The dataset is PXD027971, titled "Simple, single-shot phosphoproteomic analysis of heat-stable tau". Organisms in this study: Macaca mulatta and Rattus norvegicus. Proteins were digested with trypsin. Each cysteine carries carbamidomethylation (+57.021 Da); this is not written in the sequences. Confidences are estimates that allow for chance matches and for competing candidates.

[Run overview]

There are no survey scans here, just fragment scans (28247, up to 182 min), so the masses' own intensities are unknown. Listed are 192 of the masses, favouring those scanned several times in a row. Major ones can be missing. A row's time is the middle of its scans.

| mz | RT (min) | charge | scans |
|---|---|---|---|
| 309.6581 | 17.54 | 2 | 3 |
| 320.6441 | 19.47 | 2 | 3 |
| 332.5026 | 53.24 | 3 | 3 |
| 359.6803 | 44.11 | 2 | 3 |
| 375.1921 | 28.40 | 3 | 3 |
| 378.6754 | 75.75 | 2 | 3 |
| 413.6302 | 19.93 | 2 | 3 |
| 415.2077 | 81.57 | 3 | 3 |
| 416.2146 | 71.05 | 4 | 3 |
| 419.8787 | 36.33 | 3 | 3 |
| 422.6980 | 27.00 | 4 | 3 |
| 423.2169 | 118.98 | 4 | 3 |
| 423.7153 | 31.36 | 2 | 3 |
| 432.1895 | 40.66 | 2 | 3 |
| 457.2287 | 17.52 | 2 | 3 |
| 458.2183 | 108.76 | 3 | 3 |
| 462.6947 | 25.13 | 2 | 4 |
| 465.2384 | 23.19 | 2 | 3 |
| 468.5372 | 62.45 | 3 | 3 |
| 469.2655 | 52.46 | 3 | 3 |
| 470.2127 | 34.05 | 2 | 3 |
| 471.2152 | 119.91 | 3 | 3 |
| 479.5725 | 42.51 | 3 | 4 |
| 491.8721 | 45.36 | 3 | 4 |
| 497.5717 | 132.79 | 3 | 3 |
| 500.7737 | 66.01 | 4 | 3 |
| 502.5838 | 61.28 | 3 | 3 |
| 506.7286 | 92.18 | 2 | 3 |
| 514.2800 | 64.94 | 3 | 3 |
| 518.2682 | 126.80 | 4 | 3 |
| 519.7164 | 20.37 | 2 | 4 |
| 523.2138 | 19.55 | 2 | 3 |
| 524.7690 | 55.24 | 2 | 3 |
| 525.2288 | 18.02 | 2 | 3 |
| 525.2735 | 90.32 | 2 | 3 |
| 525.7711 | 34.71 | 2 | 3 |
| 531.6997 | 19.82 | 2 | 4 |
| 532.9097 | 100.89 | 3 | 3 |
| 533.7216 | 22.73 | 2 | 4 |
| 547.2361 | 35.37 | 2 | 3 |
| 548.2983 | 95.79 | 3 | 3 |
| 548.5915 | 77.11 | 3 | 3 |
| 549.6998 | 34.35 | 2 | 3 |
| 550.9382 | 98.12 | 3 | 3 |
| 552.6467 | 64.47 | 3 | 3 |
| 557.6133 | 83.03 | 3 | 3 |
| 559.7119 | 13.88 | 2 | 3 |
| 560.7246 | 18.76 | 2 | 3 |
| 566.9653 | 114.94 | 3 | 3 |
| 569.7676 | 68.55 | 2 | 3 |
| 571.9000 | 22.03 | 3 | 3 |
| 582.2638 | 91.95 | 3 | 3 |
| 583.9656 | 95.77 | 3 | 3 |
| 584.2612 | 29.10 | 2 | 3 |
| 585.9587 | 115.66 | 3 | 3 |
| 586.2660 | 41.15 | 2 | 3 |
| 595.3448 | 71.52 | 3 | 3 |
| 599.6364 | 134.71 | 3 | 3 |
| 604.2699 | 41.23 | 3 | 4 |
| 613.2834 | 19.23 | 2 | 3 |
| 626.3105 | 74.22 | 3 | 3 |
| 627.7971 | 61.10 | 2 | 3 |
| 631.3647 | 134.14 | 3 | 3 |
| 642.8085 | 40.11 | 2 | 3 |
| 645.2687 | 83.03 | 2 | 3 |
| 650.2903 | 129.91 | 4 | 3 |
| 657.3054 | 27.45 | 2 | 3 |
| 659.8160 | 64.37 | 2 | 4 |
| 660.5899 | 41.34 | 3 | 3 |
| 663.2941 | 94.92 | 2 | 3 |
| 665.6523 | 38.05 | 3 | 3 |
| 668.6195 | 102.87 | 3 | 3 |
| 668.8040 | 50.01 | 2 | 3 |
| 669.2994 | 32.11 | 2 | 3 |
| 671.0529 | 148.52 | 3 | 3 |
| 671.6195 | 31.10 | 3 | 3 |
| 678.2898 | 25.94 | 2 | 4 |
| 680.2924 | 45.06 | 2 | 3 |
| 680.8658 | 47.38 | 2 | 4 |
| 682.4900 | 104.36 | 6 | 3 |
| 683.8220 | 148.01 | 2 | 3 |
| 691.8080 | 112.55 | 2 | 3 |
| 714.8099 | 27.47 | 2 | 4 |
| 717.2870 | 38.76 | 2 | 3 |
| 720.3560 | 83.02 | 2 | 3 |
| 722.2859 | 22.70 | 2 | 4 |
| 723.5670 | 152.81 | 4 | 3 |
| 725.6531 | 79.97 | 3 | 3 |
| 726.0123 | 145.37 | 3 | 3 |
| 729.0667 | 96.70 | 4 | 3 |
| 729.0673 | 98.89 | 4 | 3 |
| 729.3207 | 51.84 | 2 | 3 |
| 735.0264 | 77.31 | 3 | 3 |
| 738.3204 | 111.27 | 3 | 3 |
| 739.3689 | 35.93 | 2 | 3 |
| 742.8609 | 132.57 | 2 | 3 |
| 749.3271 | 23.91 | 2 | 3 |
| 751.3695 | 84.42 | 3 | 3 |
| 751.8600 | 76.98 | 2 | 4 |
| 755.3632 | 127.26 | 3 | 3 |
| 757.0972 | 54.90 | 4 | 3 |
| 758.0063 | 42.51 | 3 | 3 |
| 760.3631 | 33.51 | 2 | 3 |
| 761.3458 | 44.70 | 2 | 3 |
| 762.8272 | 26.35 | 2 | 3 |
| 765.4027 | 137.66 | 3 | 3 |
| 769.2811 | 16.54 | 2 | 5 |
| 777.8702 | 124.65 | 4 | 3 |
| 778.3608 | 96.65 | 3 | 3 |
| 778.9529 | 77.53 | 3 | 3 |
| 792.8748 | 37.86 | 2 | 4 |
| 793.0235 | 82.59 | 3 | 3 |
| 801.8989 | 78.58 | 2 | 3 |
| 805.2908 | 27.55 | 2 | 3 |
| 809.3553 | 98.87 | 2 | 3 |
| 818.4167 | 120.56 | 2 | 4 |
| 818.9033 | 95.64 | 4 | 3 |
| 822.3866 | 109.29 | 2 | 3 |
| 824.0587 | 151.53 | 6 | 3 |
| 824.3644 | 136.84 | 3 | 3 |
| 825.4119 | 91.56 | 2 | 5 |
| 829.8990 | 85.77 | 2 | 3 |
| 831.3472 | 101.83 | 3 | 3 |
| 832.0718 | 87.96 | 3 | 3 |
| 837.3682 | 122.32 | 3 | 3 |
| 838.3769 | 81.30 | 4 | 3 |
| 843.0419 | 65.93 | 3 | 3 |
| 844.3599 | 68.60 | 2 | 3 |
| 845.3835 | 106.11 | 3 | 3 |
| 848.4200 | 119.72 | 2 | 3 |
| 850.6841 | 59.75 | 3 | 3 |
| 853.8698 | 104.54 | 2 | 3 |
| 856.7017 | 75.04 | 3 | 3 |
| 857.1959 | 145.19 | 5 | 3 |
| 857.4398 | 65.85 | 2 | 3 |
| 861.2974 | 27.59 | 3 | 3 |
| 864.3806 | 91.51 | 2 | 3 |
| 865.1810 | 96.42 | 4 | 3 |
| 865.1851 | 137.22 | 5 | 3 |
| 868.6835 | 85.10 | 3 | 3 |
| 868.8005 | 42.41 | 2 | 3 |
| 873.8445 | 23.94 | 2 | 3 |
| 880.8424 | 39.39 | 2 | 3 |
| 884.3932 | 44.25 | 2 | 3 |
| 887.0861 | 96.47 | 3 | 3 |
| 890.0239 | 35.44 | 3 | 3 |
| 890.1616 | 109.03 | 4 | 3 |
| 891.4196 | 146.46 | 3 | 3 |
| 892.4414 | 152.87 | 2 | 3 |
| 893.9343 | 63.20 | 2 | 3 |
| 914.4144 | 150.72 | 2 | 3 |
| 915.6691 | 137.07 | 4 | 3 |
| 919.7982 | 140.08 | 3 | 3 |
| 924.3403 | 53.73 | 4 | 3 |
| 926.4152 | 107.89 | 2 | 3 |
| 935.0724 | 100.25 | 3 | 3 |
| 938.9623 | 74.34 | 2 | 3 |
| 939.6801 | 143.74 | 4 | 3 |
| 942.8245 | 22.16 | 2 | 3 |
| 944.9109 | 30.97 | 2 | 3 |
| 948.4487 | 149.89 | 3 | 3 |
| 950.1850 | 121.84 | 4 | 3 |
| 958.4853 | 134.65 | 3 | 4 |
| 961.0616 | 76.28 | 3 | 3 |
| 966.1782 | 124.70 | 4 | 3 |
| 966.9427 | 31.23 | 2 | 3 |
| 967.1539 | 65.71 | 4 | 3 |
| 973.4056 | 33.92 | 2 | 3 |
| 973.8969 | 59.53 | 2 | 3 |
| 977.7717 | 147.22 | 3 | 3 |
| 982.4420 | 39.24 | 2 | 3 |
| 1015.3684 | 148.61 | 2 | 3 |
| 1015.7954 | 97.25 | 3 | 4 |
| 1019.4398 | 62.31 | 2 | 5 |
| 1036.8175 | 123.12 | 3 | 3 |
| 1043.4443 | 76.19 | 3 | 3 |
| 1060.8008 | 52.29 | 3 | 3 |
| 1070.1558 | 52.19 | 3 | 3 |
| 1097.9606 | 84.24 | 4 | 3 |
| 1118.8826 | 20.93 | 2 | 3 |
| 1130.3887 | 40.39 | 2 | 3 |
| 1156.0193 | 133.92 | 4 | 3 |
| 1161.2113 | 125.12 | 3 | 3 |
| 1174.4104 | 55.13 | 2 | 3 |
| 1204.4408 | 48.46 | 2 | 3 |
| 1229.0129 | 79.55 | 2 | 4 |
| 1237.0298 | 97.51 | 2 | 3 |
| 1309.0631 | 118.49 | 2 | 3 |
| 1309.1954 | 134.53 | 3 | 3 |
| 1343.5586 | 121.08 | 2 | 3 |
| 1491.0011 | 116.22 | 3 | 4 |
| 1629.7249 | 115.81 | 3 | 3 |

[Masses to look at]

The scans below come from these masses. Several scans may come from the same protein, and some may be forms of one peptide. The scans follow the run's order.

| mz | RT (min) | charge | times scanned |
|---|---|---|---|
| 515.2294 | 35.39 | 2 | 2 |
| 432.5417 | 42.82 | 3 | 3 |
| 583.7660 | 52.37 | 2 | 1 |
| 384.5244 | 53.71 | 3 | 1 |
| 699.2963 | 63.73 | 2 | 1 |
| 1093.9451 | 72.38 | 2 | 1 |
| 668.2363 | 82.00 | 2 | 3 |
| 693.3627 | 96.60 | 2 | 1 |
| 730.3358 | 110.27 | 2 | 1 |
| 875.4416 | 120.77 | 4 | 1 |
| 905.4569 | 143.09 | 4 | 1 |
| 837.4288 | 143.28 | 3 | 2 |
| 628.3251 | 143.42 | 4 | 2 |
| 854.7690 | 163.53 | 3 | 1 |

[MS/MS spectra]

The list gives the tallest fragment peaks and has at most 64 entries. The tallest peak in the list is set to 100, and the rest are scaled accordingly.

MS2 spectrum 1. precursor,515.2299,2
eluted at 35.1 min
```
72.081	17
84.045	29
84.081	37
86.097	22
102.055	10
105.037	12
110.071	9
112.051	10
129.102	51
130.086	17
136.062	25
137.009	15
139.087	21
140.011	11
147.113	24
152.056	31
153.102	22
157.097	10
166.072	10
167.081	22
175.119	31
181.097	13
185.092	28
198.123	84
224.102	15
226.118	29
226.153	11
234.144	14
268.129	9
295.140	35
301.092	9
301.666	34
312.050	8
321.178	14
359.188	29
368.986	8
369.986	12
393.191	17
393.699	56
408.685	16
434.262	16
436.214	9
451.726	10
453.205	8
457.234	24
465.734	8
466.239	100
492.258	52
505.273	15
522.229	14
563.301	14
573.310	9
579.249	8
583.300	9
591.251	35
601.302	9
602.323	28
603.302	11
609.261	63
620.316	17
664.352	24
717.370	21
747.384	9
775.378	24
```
Interpretation: S[Phospho]PTTELSSK
Certainty: 0.90
Not ruled out: SPT[Phospho]TELSSK, 0.10
Same sequence; the site is what is uncertain.
Protein: WAS/WASL interacting protein family member 3 (WIPF3, A0A1D5RB54)
Fragment assignments (best match): 84.05 Imm-E-H2O, 84.08 Imm-K-NH3, 86.10 Imm-L/I, 102.06 Imm-E, 129.10 y1-H2O, 130.09 y1-NH3, 140.01 a1, 147.11 y1, 167.08 b2-H3PO4, 234.14 y2, 268.13 b3-H3PO4, 321.18 y3, 434.26 y4, 466.24 prec-H3PO4++, 563.30 y5, 664.35 y6, 747.38 y7-H2O

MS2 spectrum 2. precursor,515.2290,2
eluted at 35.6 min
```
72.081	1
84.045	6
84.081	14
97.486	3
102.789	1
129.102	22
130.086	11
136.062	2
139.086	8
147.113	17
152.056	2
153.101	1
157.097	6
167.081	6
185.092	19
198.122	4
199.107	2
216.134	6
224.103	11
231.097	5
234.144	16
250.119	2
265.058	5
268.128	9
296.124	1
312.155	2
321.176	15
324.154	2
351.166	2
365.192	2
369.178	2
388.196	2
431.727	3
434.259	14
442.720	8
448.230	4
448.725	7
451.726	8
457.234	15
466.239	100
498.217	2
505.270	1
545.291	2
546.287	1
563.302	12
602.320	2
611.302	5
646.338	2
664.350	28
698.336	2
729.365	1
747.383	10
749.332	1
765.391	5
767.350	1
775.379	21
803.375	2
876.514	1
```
The same precursor as scan 1. Recurring here: that scan's y1, y2, y3, y4, y5 and y6.
Interpretation: S[Phospho]PTTELSSK
Certainty: 0.99
Protein: WAS/WASL interacting protein family member 3 (WIPF3, A0A1D5RB54)
Fragment assignments: 84.05 Imm-E-H2O, 84.08 Imm-K-NH3, 129.10 y1-H2O, 130.09 y1-NH3, 147.11 y1, 167.08 b2-H3PO4, 199.11 int. PT, 216.13 y2-H2O, 231.10 int. TE, 234.14 y2, 265.06 b2, 268.13 b3-H3PO4, 321.18 y3, 369.18 b4-H3PO4, 431.73 y8++, 434.26 y4, 466.24 prec-H3PO4++, 498.22 b5-H3PO4, 545.29 y5-H2O, 563.30 y5, 611.30 b6-H3PO4, 646.34 y6-H2O, 664.35 y6, 698.34 b7-H3PO4, 747.38 y7-H2O, 765.39 y7

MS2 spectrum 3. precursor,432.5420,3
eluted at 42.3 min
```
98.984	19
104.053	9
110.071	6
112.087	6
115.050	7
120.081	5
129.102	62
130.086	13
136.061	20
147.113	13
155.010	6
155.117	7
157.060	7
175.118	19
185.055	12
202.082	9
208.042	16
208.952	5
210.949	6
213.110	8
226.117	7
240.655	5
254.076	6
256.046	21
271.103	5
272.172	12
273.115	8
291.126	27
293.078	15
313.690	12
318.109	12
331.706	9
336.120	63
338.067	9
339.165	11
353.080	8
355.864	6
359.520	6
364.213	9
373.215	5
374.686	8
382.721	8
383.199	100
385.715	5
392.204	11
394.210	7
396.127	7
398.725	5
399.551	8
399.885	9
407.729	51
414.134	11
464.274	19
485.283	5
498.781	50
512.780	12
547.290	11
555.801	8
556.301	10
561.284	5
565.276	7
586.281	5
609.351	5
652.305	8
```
Interpretation: SNS[Phospho]LSTPRPTR
Certainty: 0.99
Protein: FHA domain-containing protein (EGK_18602, G7MWJ0)
Fragment assignments: 112.09 Imm-R-NH3, 175.12 y1, 185.06 b2-NH3, 202.08 b2, 271.10 b3-H3PO4, 313.69 y5++, 364.21 y6++, 373.22 y3, 398.73 y7-H2O++, 399.89 prec-H3PO4+++, 407.73 y7++, 464.27 y8++, 498.78 y9-H3PO4++, 555.80 y10-H3PO4++, 556.30 y10-H3PO4++ isotope, 609.35 y5-NH3

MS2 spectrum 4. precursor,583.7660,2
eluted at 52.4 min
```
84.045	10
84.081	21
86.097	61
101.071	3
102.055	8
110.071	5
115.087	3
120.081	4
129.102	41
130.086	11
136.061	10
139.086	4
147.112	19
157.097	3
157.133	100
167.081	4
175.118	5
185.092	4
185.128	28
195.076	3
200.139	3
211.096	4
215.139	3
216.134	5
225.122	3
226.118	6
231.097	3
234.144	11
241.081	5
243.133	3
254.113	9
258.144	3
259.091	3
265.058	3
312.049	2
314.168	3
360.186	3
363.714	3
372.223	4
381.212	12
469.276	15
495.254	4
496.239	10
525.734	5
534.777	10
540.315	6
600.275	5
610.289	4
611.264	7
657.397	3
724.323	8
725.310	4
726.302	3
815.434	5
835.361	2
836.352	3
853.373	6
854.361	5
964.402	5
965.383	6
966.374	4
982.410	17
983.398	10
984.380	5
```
Interpretation: S[Phospho]PSFQAPPQK
Certainty: 0.90
Not ruled out: SPS[Phospho]FQAPPQK, 0.10
Same sequence; the site is what is uncertain.
Protein: WAS/WASL interacting protein family member 3 (WIPF3, A0A1D5RB54)
Fragment assignments (best match): 84.05 Imm-Q-NH3, 84.08 Imm-K-NH3, 101.07 Imm-Q, 120.08 Imm-F, 129.10 y1-H2O, 130.09 y1-NH3, 147.11 y1, 167.08 b2-H3PO4, 254.11 b3-H3PO4, 258.14 y2-NH3, 265.06 b2, 372.22 y3, 469.28 y4, 534.78 prec-H3PO4++, 540.32 y5, 600.28 b6-H3PO4, 815.43 y7

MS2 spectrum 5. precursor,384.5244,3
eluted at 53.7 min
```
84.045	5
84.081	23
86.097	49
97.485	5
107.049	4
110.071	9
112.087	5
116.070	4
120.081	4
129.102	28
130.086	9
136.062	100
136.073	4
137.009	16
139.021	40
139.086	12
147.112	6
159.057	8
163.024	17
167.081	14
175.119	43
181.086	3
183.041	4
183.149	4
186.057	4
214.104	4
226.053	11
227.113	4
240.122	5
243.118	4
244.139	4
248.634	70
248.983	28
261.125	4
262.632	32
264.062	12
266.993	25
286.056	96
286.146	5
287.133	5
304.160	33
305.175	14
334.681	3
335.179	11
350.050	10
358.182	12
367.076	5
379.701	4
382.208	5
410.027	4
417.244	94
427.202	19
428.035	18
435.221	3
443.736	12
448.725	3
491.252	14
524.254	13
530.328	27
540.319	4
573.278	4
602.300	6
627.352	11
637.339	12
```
Interpretation: SRNS[Phospho]PLLER
Certainty: 0.99
Protein: Serine/threonine-protein kinase MARK2 (MARK2, F6TA28)
Fragment assignments: 84.05 Imm-E-H2O, 86.10 Imm-L/I, 112.09 Imm-R-NH3, 175.12 y1, 214.10 b4-H3PO4++, 227.11 b2-NH3, 244.14 b2, 262.63 b5-H3PO4++, 287.13 y2-NH3, 304.16 y2, 358.18 b3, 417.24 y3, 427.20 b4-H3PO4, 524.25 b5-H3PO4, 530.33 y4, 637.34 b6-H3PO4

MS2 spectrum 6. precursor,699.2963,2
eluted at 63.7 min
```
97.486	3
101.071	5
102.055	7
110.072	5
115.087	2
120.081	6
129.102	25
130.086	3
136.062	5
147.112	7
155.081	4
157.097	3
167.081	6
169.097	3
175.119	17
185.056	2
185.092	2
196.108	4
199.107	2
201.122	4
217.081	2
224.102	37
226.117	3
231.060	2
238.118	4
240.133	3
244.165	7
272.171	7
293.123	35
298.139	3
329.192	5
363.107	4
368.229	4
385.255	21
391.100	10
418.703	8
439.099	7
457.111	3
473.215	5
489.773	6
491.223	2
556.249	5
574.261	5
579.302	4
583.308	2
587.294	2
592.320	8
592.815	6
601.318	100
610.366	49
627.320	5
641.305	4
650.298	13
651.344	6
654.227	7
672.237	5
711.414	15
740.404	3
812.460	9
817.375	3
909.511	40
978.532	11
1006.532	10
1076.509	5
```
Interpretation: S[Phospho]GPS[Phospho]PTTPQPLR
Certainty: 0.99
Protein: FHA domain-containing protein (EGK_18602, G7MWJ0)
Fragment assignments: 101.07 Imm-Q, 175.12 y1, 224.10 b3-H3PO4, 368.23 y3-NH3, 385.26 y3, 391.10 b4-H3PO4, 489.77 y9-H3PO4++, 610.37 y5, 711.41 y6, 812.46 y7, 909.51 y8, 978.53 y9-H3PO4, 1076.51 y9

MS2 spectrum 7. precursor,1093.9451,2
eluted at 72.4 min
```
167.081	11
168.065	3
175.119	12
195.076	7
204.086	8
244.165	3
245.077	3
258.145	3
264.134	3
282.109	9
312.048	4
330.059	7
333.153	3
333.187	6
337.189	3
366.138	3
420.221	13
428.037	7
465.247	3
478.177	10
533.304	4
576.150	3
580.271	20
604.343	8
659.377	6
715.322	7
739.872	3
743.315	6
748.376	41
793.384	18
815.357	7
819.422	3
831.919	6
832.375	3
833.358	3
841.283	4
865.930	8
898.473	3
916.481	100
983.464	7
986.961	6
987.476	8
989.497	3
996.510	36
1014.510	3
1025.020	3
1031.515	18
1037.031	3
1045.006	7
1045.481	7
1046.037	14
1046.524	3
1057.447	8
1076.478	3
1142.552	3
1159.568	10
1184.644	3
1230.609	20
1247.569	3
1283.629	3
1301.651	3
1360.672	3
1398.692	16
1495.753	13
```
Interpretation: EMS[Phospho]PS[Phospho]PPAAQDPGGTALSSAR
Certainty: 0.99
Protein: FHA domain-containing protein (EGK_18602, G7MWJ0)
Fragment assignments: 175.12 y1, 333.19 y3, 337.19 int. PPAA, 420.22 y4, 465.25 int. PPAAQ, 533.30 y5, 580.27 int. PPAAQD, 604.34 y6, 739.87 y16-NH3++, 748.38 y16++, 819.42 y9, 898.47 y10-H2O, 916.48 y10, 1031.52 y11, 1142.55 y12-NH3, 1159.57 y12, 1230.61 y13, 1283.63 y14-H2O, 1301.65 y14, 1398.69 y15, 1495.75 y16

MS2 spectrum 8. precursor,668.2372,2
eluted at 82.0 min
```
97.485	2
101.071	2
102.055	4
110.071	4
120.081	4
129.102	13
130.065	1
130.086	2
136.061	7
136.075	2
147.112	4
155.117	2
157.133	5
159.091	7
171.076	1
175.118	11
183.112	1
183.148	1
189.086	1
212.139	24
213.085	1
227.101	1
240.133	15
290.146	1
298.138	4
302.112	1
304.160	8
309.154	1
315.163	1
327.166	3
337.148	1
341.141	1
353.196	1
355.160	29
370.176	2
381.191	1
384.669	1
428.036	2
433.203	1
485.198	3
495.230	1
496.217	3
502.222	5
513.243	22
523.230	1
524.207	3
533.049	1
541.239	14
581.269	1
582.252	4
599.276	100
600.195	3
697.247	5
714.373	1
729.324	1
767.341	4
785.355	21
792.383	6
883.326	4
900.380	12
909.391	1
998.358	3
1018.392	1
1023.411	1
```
Interpretation: GS[Phospho]LDWPS[Phospho]EER
Certainty: 0.99
Protein: FHA domain-containing protein (EGK_18602, G7MWJ0)
Fragment assignments: 102.06 Imm-E, 159.09 Imm-W, 175.12 y1, 240.13 b3-H3PO4, 302.11 int. DW, 304.16 y2, 355.16 b4-H3PO4, 433.20 y3, 502.22 y4-H3PO4, 541.24 b5-H3PO4, 599.28 y5-H3PO4, 600.20 y4, 697.25 y5, 785.36 y6-H3PO4, 883.33 y6, 900.38 y7-H3PO4, 998.36 y7

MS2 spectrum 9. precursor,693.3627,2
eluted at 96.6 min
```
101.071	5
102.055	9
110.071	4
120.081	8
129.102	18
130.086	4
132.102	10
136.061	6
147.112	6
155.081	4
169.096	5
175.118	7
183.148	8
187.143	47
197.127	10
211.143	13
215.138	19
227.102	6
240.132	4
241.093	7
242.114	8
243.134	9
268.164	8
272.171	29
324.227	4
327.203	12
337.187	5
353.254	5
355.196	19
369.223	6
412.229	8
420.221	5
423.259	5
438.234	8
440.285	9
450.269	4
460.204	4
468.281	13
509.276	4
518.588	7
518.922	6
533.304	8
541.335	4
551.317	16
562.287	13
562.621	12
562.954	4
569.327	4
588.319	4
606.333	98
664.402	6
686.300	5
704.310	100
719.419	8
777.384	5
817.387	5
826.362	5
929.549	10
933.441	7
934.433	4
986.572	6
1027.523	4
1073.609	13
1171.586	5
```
Interpretation: TISGPLIPPAS[Phospho]PR
Certainty: 0.99
Protein: WAS/WASL interacting protein family member 3 (WIPF3, A0A1D5RB54)
Fragment assignments: 155.08 int. GP, 169.10 int. PA, 175.12 y1, 183.15 int. PL-CO, 187.14 a2, 197.13 b2-H2O, 211.14 int. PL, 215.14 b2, 242.11 int. SGP, 268.16 int. GPL, 272.17 y2, 324.23 int. PLI, 355.20 int. ISGP, 412.23 y4-H3PO4, 438.23 b5-H2O, 509.28 y5-H3PO4, 541.34 a6, 551.32 b6-H2O, 569.33 b6, 606.33 y6-H3PO4, 664.40 b7-H2O, 686.30 y6-H2O, 704.31 y6, 719.42 y7-H3PO4, 817.39 y7, 929.55 b10-H2O, 986.57 y10-H3PO4, 1027.52 y9, 1073.61 y11-H3PO4, 1171.59 y11

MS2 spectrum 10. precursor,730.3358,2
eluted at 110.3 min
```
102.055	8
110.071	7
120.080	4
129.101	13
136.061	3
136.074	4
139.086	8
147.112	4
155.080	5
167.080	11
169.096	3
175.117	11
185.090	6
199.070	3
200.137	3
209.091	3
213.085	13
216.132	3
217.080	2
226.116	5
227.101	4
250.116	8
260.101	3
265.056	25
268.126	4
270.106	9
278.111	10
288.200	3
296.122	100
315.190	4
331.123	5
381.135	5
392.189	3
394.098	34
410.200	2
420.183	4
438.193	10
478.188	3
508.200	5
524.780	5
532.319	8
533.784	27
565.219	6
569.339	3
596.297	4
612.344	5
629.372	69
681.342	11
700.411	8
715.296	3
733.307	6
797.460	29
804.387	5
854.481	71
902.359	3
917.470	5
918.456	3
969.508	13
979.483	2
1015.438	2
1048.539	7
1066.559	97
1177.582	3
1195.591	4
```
Interpretation: S[Phospho]PEPDGPAPPFLR
Certainty: 0.99
Protein: FHA domain-containing protein (EGK_18602, G7MWJ0)
Fragment assignments: 102.06 Imm-E, 120.08 Imm-F, 155.08 int. GP, 167.08 b2-H3PO4, 169.10 int. PA, 175.12 y1, 185.09 int. PD-CO, 209.09 int. PE-H2O, 213.09 int. PD, 226.12 int. GPA, 227.10 int. PE, 265.06 b2, 270.11 int. PDG, 288.20 y2, 296.12 b3-H3PO4, 394.10 b3, 438.19 int. PDGPA, 508.20 b5-H3PO4, 524.78 y10-H2O++, 532.32 y4, 533.78 y10++, 565.22 b6-H3PO4, 612.34 y5-NH3, 629.37 y5, 681.34 prec-H3PO4++, 700.41 y6, 733.31 b8-H3PO4, 797.46 y7, 854.48 y8, 969.51 y9, 1048.54 y10-H2O, 1066.56 y10, 1177.58 y11-H2O, 1195.59 y11

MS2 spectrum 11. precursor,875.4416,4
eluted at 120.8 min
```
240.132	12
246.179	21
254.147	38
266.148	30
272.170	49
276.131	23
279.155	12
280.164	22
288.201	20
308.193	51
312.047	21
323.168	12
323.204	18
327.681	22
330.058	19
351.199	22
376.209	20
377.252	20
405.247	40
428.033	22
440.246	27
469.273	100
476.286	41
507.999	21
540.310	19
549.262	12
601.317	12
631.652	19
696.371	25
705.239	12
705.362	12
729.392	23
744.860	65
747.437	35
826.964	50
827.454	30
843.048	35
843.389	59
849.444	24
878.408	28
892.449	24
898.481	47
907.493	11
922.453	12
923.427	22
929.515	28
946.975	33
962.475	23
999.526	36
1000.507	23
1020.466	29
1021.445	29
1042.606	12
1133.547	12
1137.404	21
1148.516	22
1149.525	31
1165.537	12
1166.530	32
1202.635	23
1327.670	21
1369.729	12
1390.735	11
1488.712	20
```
Interpretation: ASLPAPPLPGANNSSETPPPLPPKS[Phospho]PSFQAPPQK selected as M+2
Certainty: 0.25
Not ruled out: ASLPAPPLPGANN[Deamidated]SSETPPPLPPKS[Phospho]PSFQAPPQK selected as M+1, 0.15; ASLPAPPLPGAN[Deamidated]NSSETPPPLPPKS[Phospho]PSFQAPPQK selected as M+1, 0.15
The extra dalton could be deamidation or an isotope peak.
Protein: WAS/WASL interacting protein family member 3 (WIPF3, A0A1D5RB54), if the peptide is right
Fragment assignments (best match): 254.15 b3-H2O, 266.15 int. PAP, 308.19 int. PPL, 323.17 int. PPQ, 323.20 int. PPK, 351.20 b4-H2O, 405.25 int. PPLP, 440.25 b5, 469.27 y4, 476.29 int. PAPPL, 540.31 y5, 631.65 y17+++, 744.86 y13++, 747.44 b8, 946.98 y17++, 999.53 y9, 1148.52 y10-H2O, 1149.53 y10-H2O isotope, 1166.53 y10, 1390.74 y13-H3PO4, 1488.71 y13

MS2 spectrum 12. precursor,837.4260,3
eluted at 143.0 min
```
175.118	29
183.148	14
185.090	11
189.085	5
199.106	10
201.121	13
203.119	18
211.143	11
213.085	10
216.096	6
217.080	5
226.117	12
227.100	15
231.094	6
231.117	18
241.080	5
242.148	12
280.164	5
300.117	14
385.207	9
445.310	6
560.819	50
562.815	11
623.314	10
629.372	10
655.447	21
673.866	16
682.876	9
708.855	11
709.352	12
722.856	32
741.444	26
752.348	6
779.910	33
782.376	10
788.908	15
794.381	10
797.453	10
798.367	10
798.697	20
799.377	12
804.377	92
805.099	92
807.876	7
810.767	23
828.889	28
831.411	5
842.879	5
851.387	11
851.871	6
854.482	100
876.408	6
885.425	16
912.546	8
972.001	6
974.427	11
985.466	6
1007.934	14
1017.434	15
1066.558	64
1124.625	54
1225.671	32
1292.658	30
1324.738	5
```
Relative to scan 10, the neutral mass is about 1050.60 Da heavier. Shared peaks include that scan's y1, y5, y7, y8 and y10.
Interpretation: MVIQLRPGRS[Phospho]PEPDGPAPPFLR
Certainty: 0.90
Protein: FHA domain-containing protein (EGK_18602, G7MWJ0)
Fragment assignments: 175.12 y1, 185.09 int. PD-CO, 199.11 int. PE-CO, 203.12 a2, 213.09 int. PD, 226.12 int. GPA, 227.10 int. PE, 231.12 b2, 242.15 int. IQ, 560.82 b10-H3PO4++, 629.37 y5, 673.87 b12-H3PO4++, 722.86 b12++, 741.44 b6, 779.91 b14-H3PO4++, 797.45 y7, 799.38 y14-H2O++, 828.89 b14++, 831.41 prec-H2O+++, 854.48 y8, 876.41 y16-H2O++, 885.43 y16++, 1066.56 y10, 1292.66 y12

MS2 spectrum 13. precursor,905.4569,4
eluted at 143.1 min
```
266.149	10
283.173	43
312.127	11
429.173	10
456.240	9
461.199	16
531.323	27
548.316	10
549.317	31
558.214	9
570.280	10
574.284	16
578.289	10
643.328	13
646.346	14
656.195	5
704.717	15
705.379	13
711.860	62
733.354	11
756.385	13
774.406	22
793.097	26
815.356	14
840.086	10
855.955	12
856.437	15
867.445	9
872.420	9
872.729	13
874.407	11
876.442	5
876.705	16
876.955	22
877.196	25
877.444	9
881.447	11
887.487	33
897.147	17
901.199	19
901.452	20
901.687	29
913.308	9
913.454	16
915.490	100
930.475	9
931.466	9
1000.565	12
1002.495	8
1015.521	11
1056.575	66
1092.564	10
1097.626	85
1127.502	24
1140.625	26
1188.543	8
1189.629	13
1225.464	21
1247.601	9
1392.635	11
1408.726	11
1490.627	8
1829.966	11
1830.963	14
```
Interpretation: QES[Phospho]FTKEPASGPPAPGKPPNISSHPLLQDLAATR
Certainty: 0.65
Not ruled out: QESFT[Phospho]KEPASGPPAPGKPPNISSHPLLQDLAATR, 0.20
Same sequence; the site is what is uncertain.
Protein: FHA domain-containing protein (EGK_18602, G7MWJ0)
Fragment assignments (best match): 266.15 int. PPA, 283.17 int. PGK, 312.13 int. SSH, 456.24 int. TKEP, 531.32 y5, 548.32 int. PPAPGK, 549.32 y10++, 646.35 y6, 656.20 b5-NH3, 704.72 y20+++, 756.39 y7-H2O, 774.41 y7, 793.10 y23+++, 887.49 y8, 897.15 y27+++, 901.20 prec-NH3++++, 901.45 prec-NH3++++ isotope, 915.49 y17++, 1000.57 y9, 1056.58 y20++, 1097.63 y10, 1140.63 y22++, 1225.46 b11-NH3, 1408.73 y13, 1490.63 b14-NH3, 1829.97 y17, 1830.96 y17 isotope

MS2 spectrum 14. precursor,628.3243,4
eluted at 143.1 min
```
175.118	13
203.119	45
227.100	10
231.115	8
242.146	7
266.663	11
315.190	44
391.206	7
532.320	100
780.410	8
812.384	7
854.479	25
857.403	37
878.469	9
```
Same neutral mass as scan 12, in a different charge state and at about the same time. Recurring here: that scan's b2, y1 and y8.
Interpretation: MVIQLRPGRS[Phospho]PEPDGPAPPFLR
Certainty: 0.90
Protein: FHA domain-containing protein (EGK_18602, G7MWJ0)
Fragment assignments: 175.12 y1, 203.12 a2, 227.10 int. PE, 231.12 b2, 242.15 int. IQ, 266.66 y4++, 315.19 y5++, 532.32 y4, 854.48 y8, 857.40 b15++

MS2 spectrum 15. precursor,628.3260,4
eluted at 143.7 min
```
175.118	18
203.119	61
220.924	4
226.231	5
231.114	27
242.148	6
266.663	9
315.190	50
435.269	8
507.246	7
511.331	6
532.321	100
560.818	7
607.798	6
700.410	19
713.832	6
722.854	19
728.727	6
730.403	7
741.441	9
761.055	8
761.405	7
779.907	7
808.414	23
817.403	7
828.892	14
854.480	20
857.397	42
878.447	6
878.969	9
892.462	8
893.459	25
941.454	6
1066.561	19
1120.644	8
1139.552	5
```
Same precursor as scan 14. Shared peaks include scan 14's b2, b15++, y1, y4, y4++, y5++ and y8.
Interpretation: MVIQLRPGRS[Phospho]PEPDGPAPPFLR
Certainty: 0.99
Protein: FHA domain-containing protein (EGK_18602, G7MWJ0)
Fragment assignments: 175.12 y1, 203.12 a2, 231.11 b2, 242.15 int. IQ, 266.66 y4++, 315.19 y5++, 435.27 y3, 511.33 int. IQLR, 532.32 y4, 560.82 b10-H3PO4++, 700.41 y6, 722.85 b12++, 741.44 b6, 779.91 b14-H3PO4++, 808.41 b15-H3PO4++, 828.89 b14++, 854.48 y8, 857.40 b15++, 892.46 b17-H3PO4++, 941.45 b17++, 1066.56 y10, 1120.64 b10-H3PO4

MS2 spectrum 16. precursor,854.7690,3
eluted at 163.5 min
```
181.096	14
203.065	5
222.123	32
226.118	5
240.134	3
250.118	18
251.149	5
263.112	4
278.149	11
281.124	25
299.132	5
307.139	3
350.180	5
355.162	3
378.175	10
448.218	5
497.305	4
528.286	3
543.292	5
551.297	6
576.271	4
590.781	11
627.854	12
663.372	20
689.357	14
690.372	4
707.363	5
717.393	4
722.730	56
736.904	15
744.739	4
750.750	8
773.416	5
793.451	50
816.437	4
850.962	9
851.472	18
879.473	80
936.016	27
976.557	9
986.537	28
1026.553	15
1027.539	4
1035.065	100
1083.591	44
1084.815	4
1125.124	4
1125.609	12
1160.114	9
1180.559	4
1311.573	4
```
Interpretation: GAST[Phospho]PPTLGDLFAGGFPVLRPAGQR
Certainty: 0.85
Not ruled out: GAS[Phospho]TPPTLGDLFAGGFPVLRPAGQR, 0.10
Same sequence; the site is what is uncertain.
Protein: WAS/WASL interacting protein family member 3 (WIPF3, A0A1D5RB54)
Fragment assignments (best match): 226.12 int. PAG, 299.13 b4-H3PO4, 497.31 y9++, 528.29 y5, 627.85 y12++, 663.37 y13++, 707.36 b8-H3PO4, 736.90 y14++, 793.45 y15++, 850.96 y16++, 879.47 y17++, 936.02 y18++, 976.56 y9-NH3, 986.54 y19++, 1026.55 y20-NH3++, 1035.07 y20++, 1083.59 y21++

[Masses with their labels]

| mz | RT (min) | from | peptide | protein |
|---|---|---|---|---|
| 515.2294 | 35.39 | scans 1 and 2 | S[Phospho]PTTELSSK | WIPF3 |
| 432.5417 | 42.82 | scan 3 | SNS[Phospho]LSTPRPTR | FHA domain-containing protein (G7MWJ0) |
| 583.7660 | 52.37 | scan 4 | S[Phospho]PSFQAPPQK (site uncertain) | WIPF3 |
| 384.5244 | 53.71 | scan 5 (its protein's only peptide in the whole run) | SRNS[Phospho]PLLER | MARK2 (rests on one peptide) |
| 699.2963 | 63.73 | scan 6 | S[Phospho]GPS[Phospho]PTTPQPLR | FHA domain-containing protein (G7MWJ0) |
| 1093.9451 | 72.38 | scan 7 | EMS[Phospho]PS[Phospho]PPAAQDPGGTALSSAR | FHA domain-containing protein (G7MWJ0) |
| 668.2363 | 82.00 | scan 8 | GS[Phospho]LDWPS[Phospho]EER | FHA domain-containing protein (G7MWJ0) |
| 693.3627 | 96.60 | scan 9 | TISGPLIPPAS[Phospho]PR | WIPF3 |
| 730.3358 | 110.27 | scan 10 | S[Phospho]PEPDGPAPPFLR | FHA domain-containing protein (G7MWJ0) |
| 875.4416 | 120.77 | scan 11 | ASLPAPPLPGANNSSETPPPLPPKS[Phospho]PSFQAPPQK selected as M+2 (only a guess) | WIPF3, if the peptide is right |
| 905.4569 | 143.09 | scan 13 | QES[Phospho]FTKEPASGPPAPGKPPNISSHPLLQDLAATR (site uncertain) | FHA domain-containing protein (G7MWJ0) |
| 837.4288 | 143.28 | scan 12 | MVIQLRPGRS[Phospho]PEPDGPAPPFLR | FHA domain-containing protein (G7MWJ0) |
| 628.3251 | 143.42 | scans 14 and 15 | MVIQLRPGRS[Phospho]PEPDGPAPPFLR | FHA domain-containing protein (G7MWJ0) |
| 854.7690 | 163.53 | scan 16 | GAST[Phospho]PPTLGDLFAGGFPVLRPAGQR (site uncertain) | WIPF3 |

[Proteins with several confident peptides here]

- Scans 1, 2, 4, 9 and 16: 4 peptides of WAS/WASL interacting protein family member 3 (WIPF3, A0A1D5RB54). These scans cover residues 91-115, 139-151, 330-339 and 383-391 of its 483 residues. Scan 11 may belong here too.
- Scans 3, 6, 7, 8, 10, 12, 13, 14 and 15: 7 peptides of FHA domain-containing protein (EGK_18602, G7MWJ0). These scans cover residues 845-900, 970-981, 985-1005, 1040-1049 and 1113-1123 of its 1590 residues.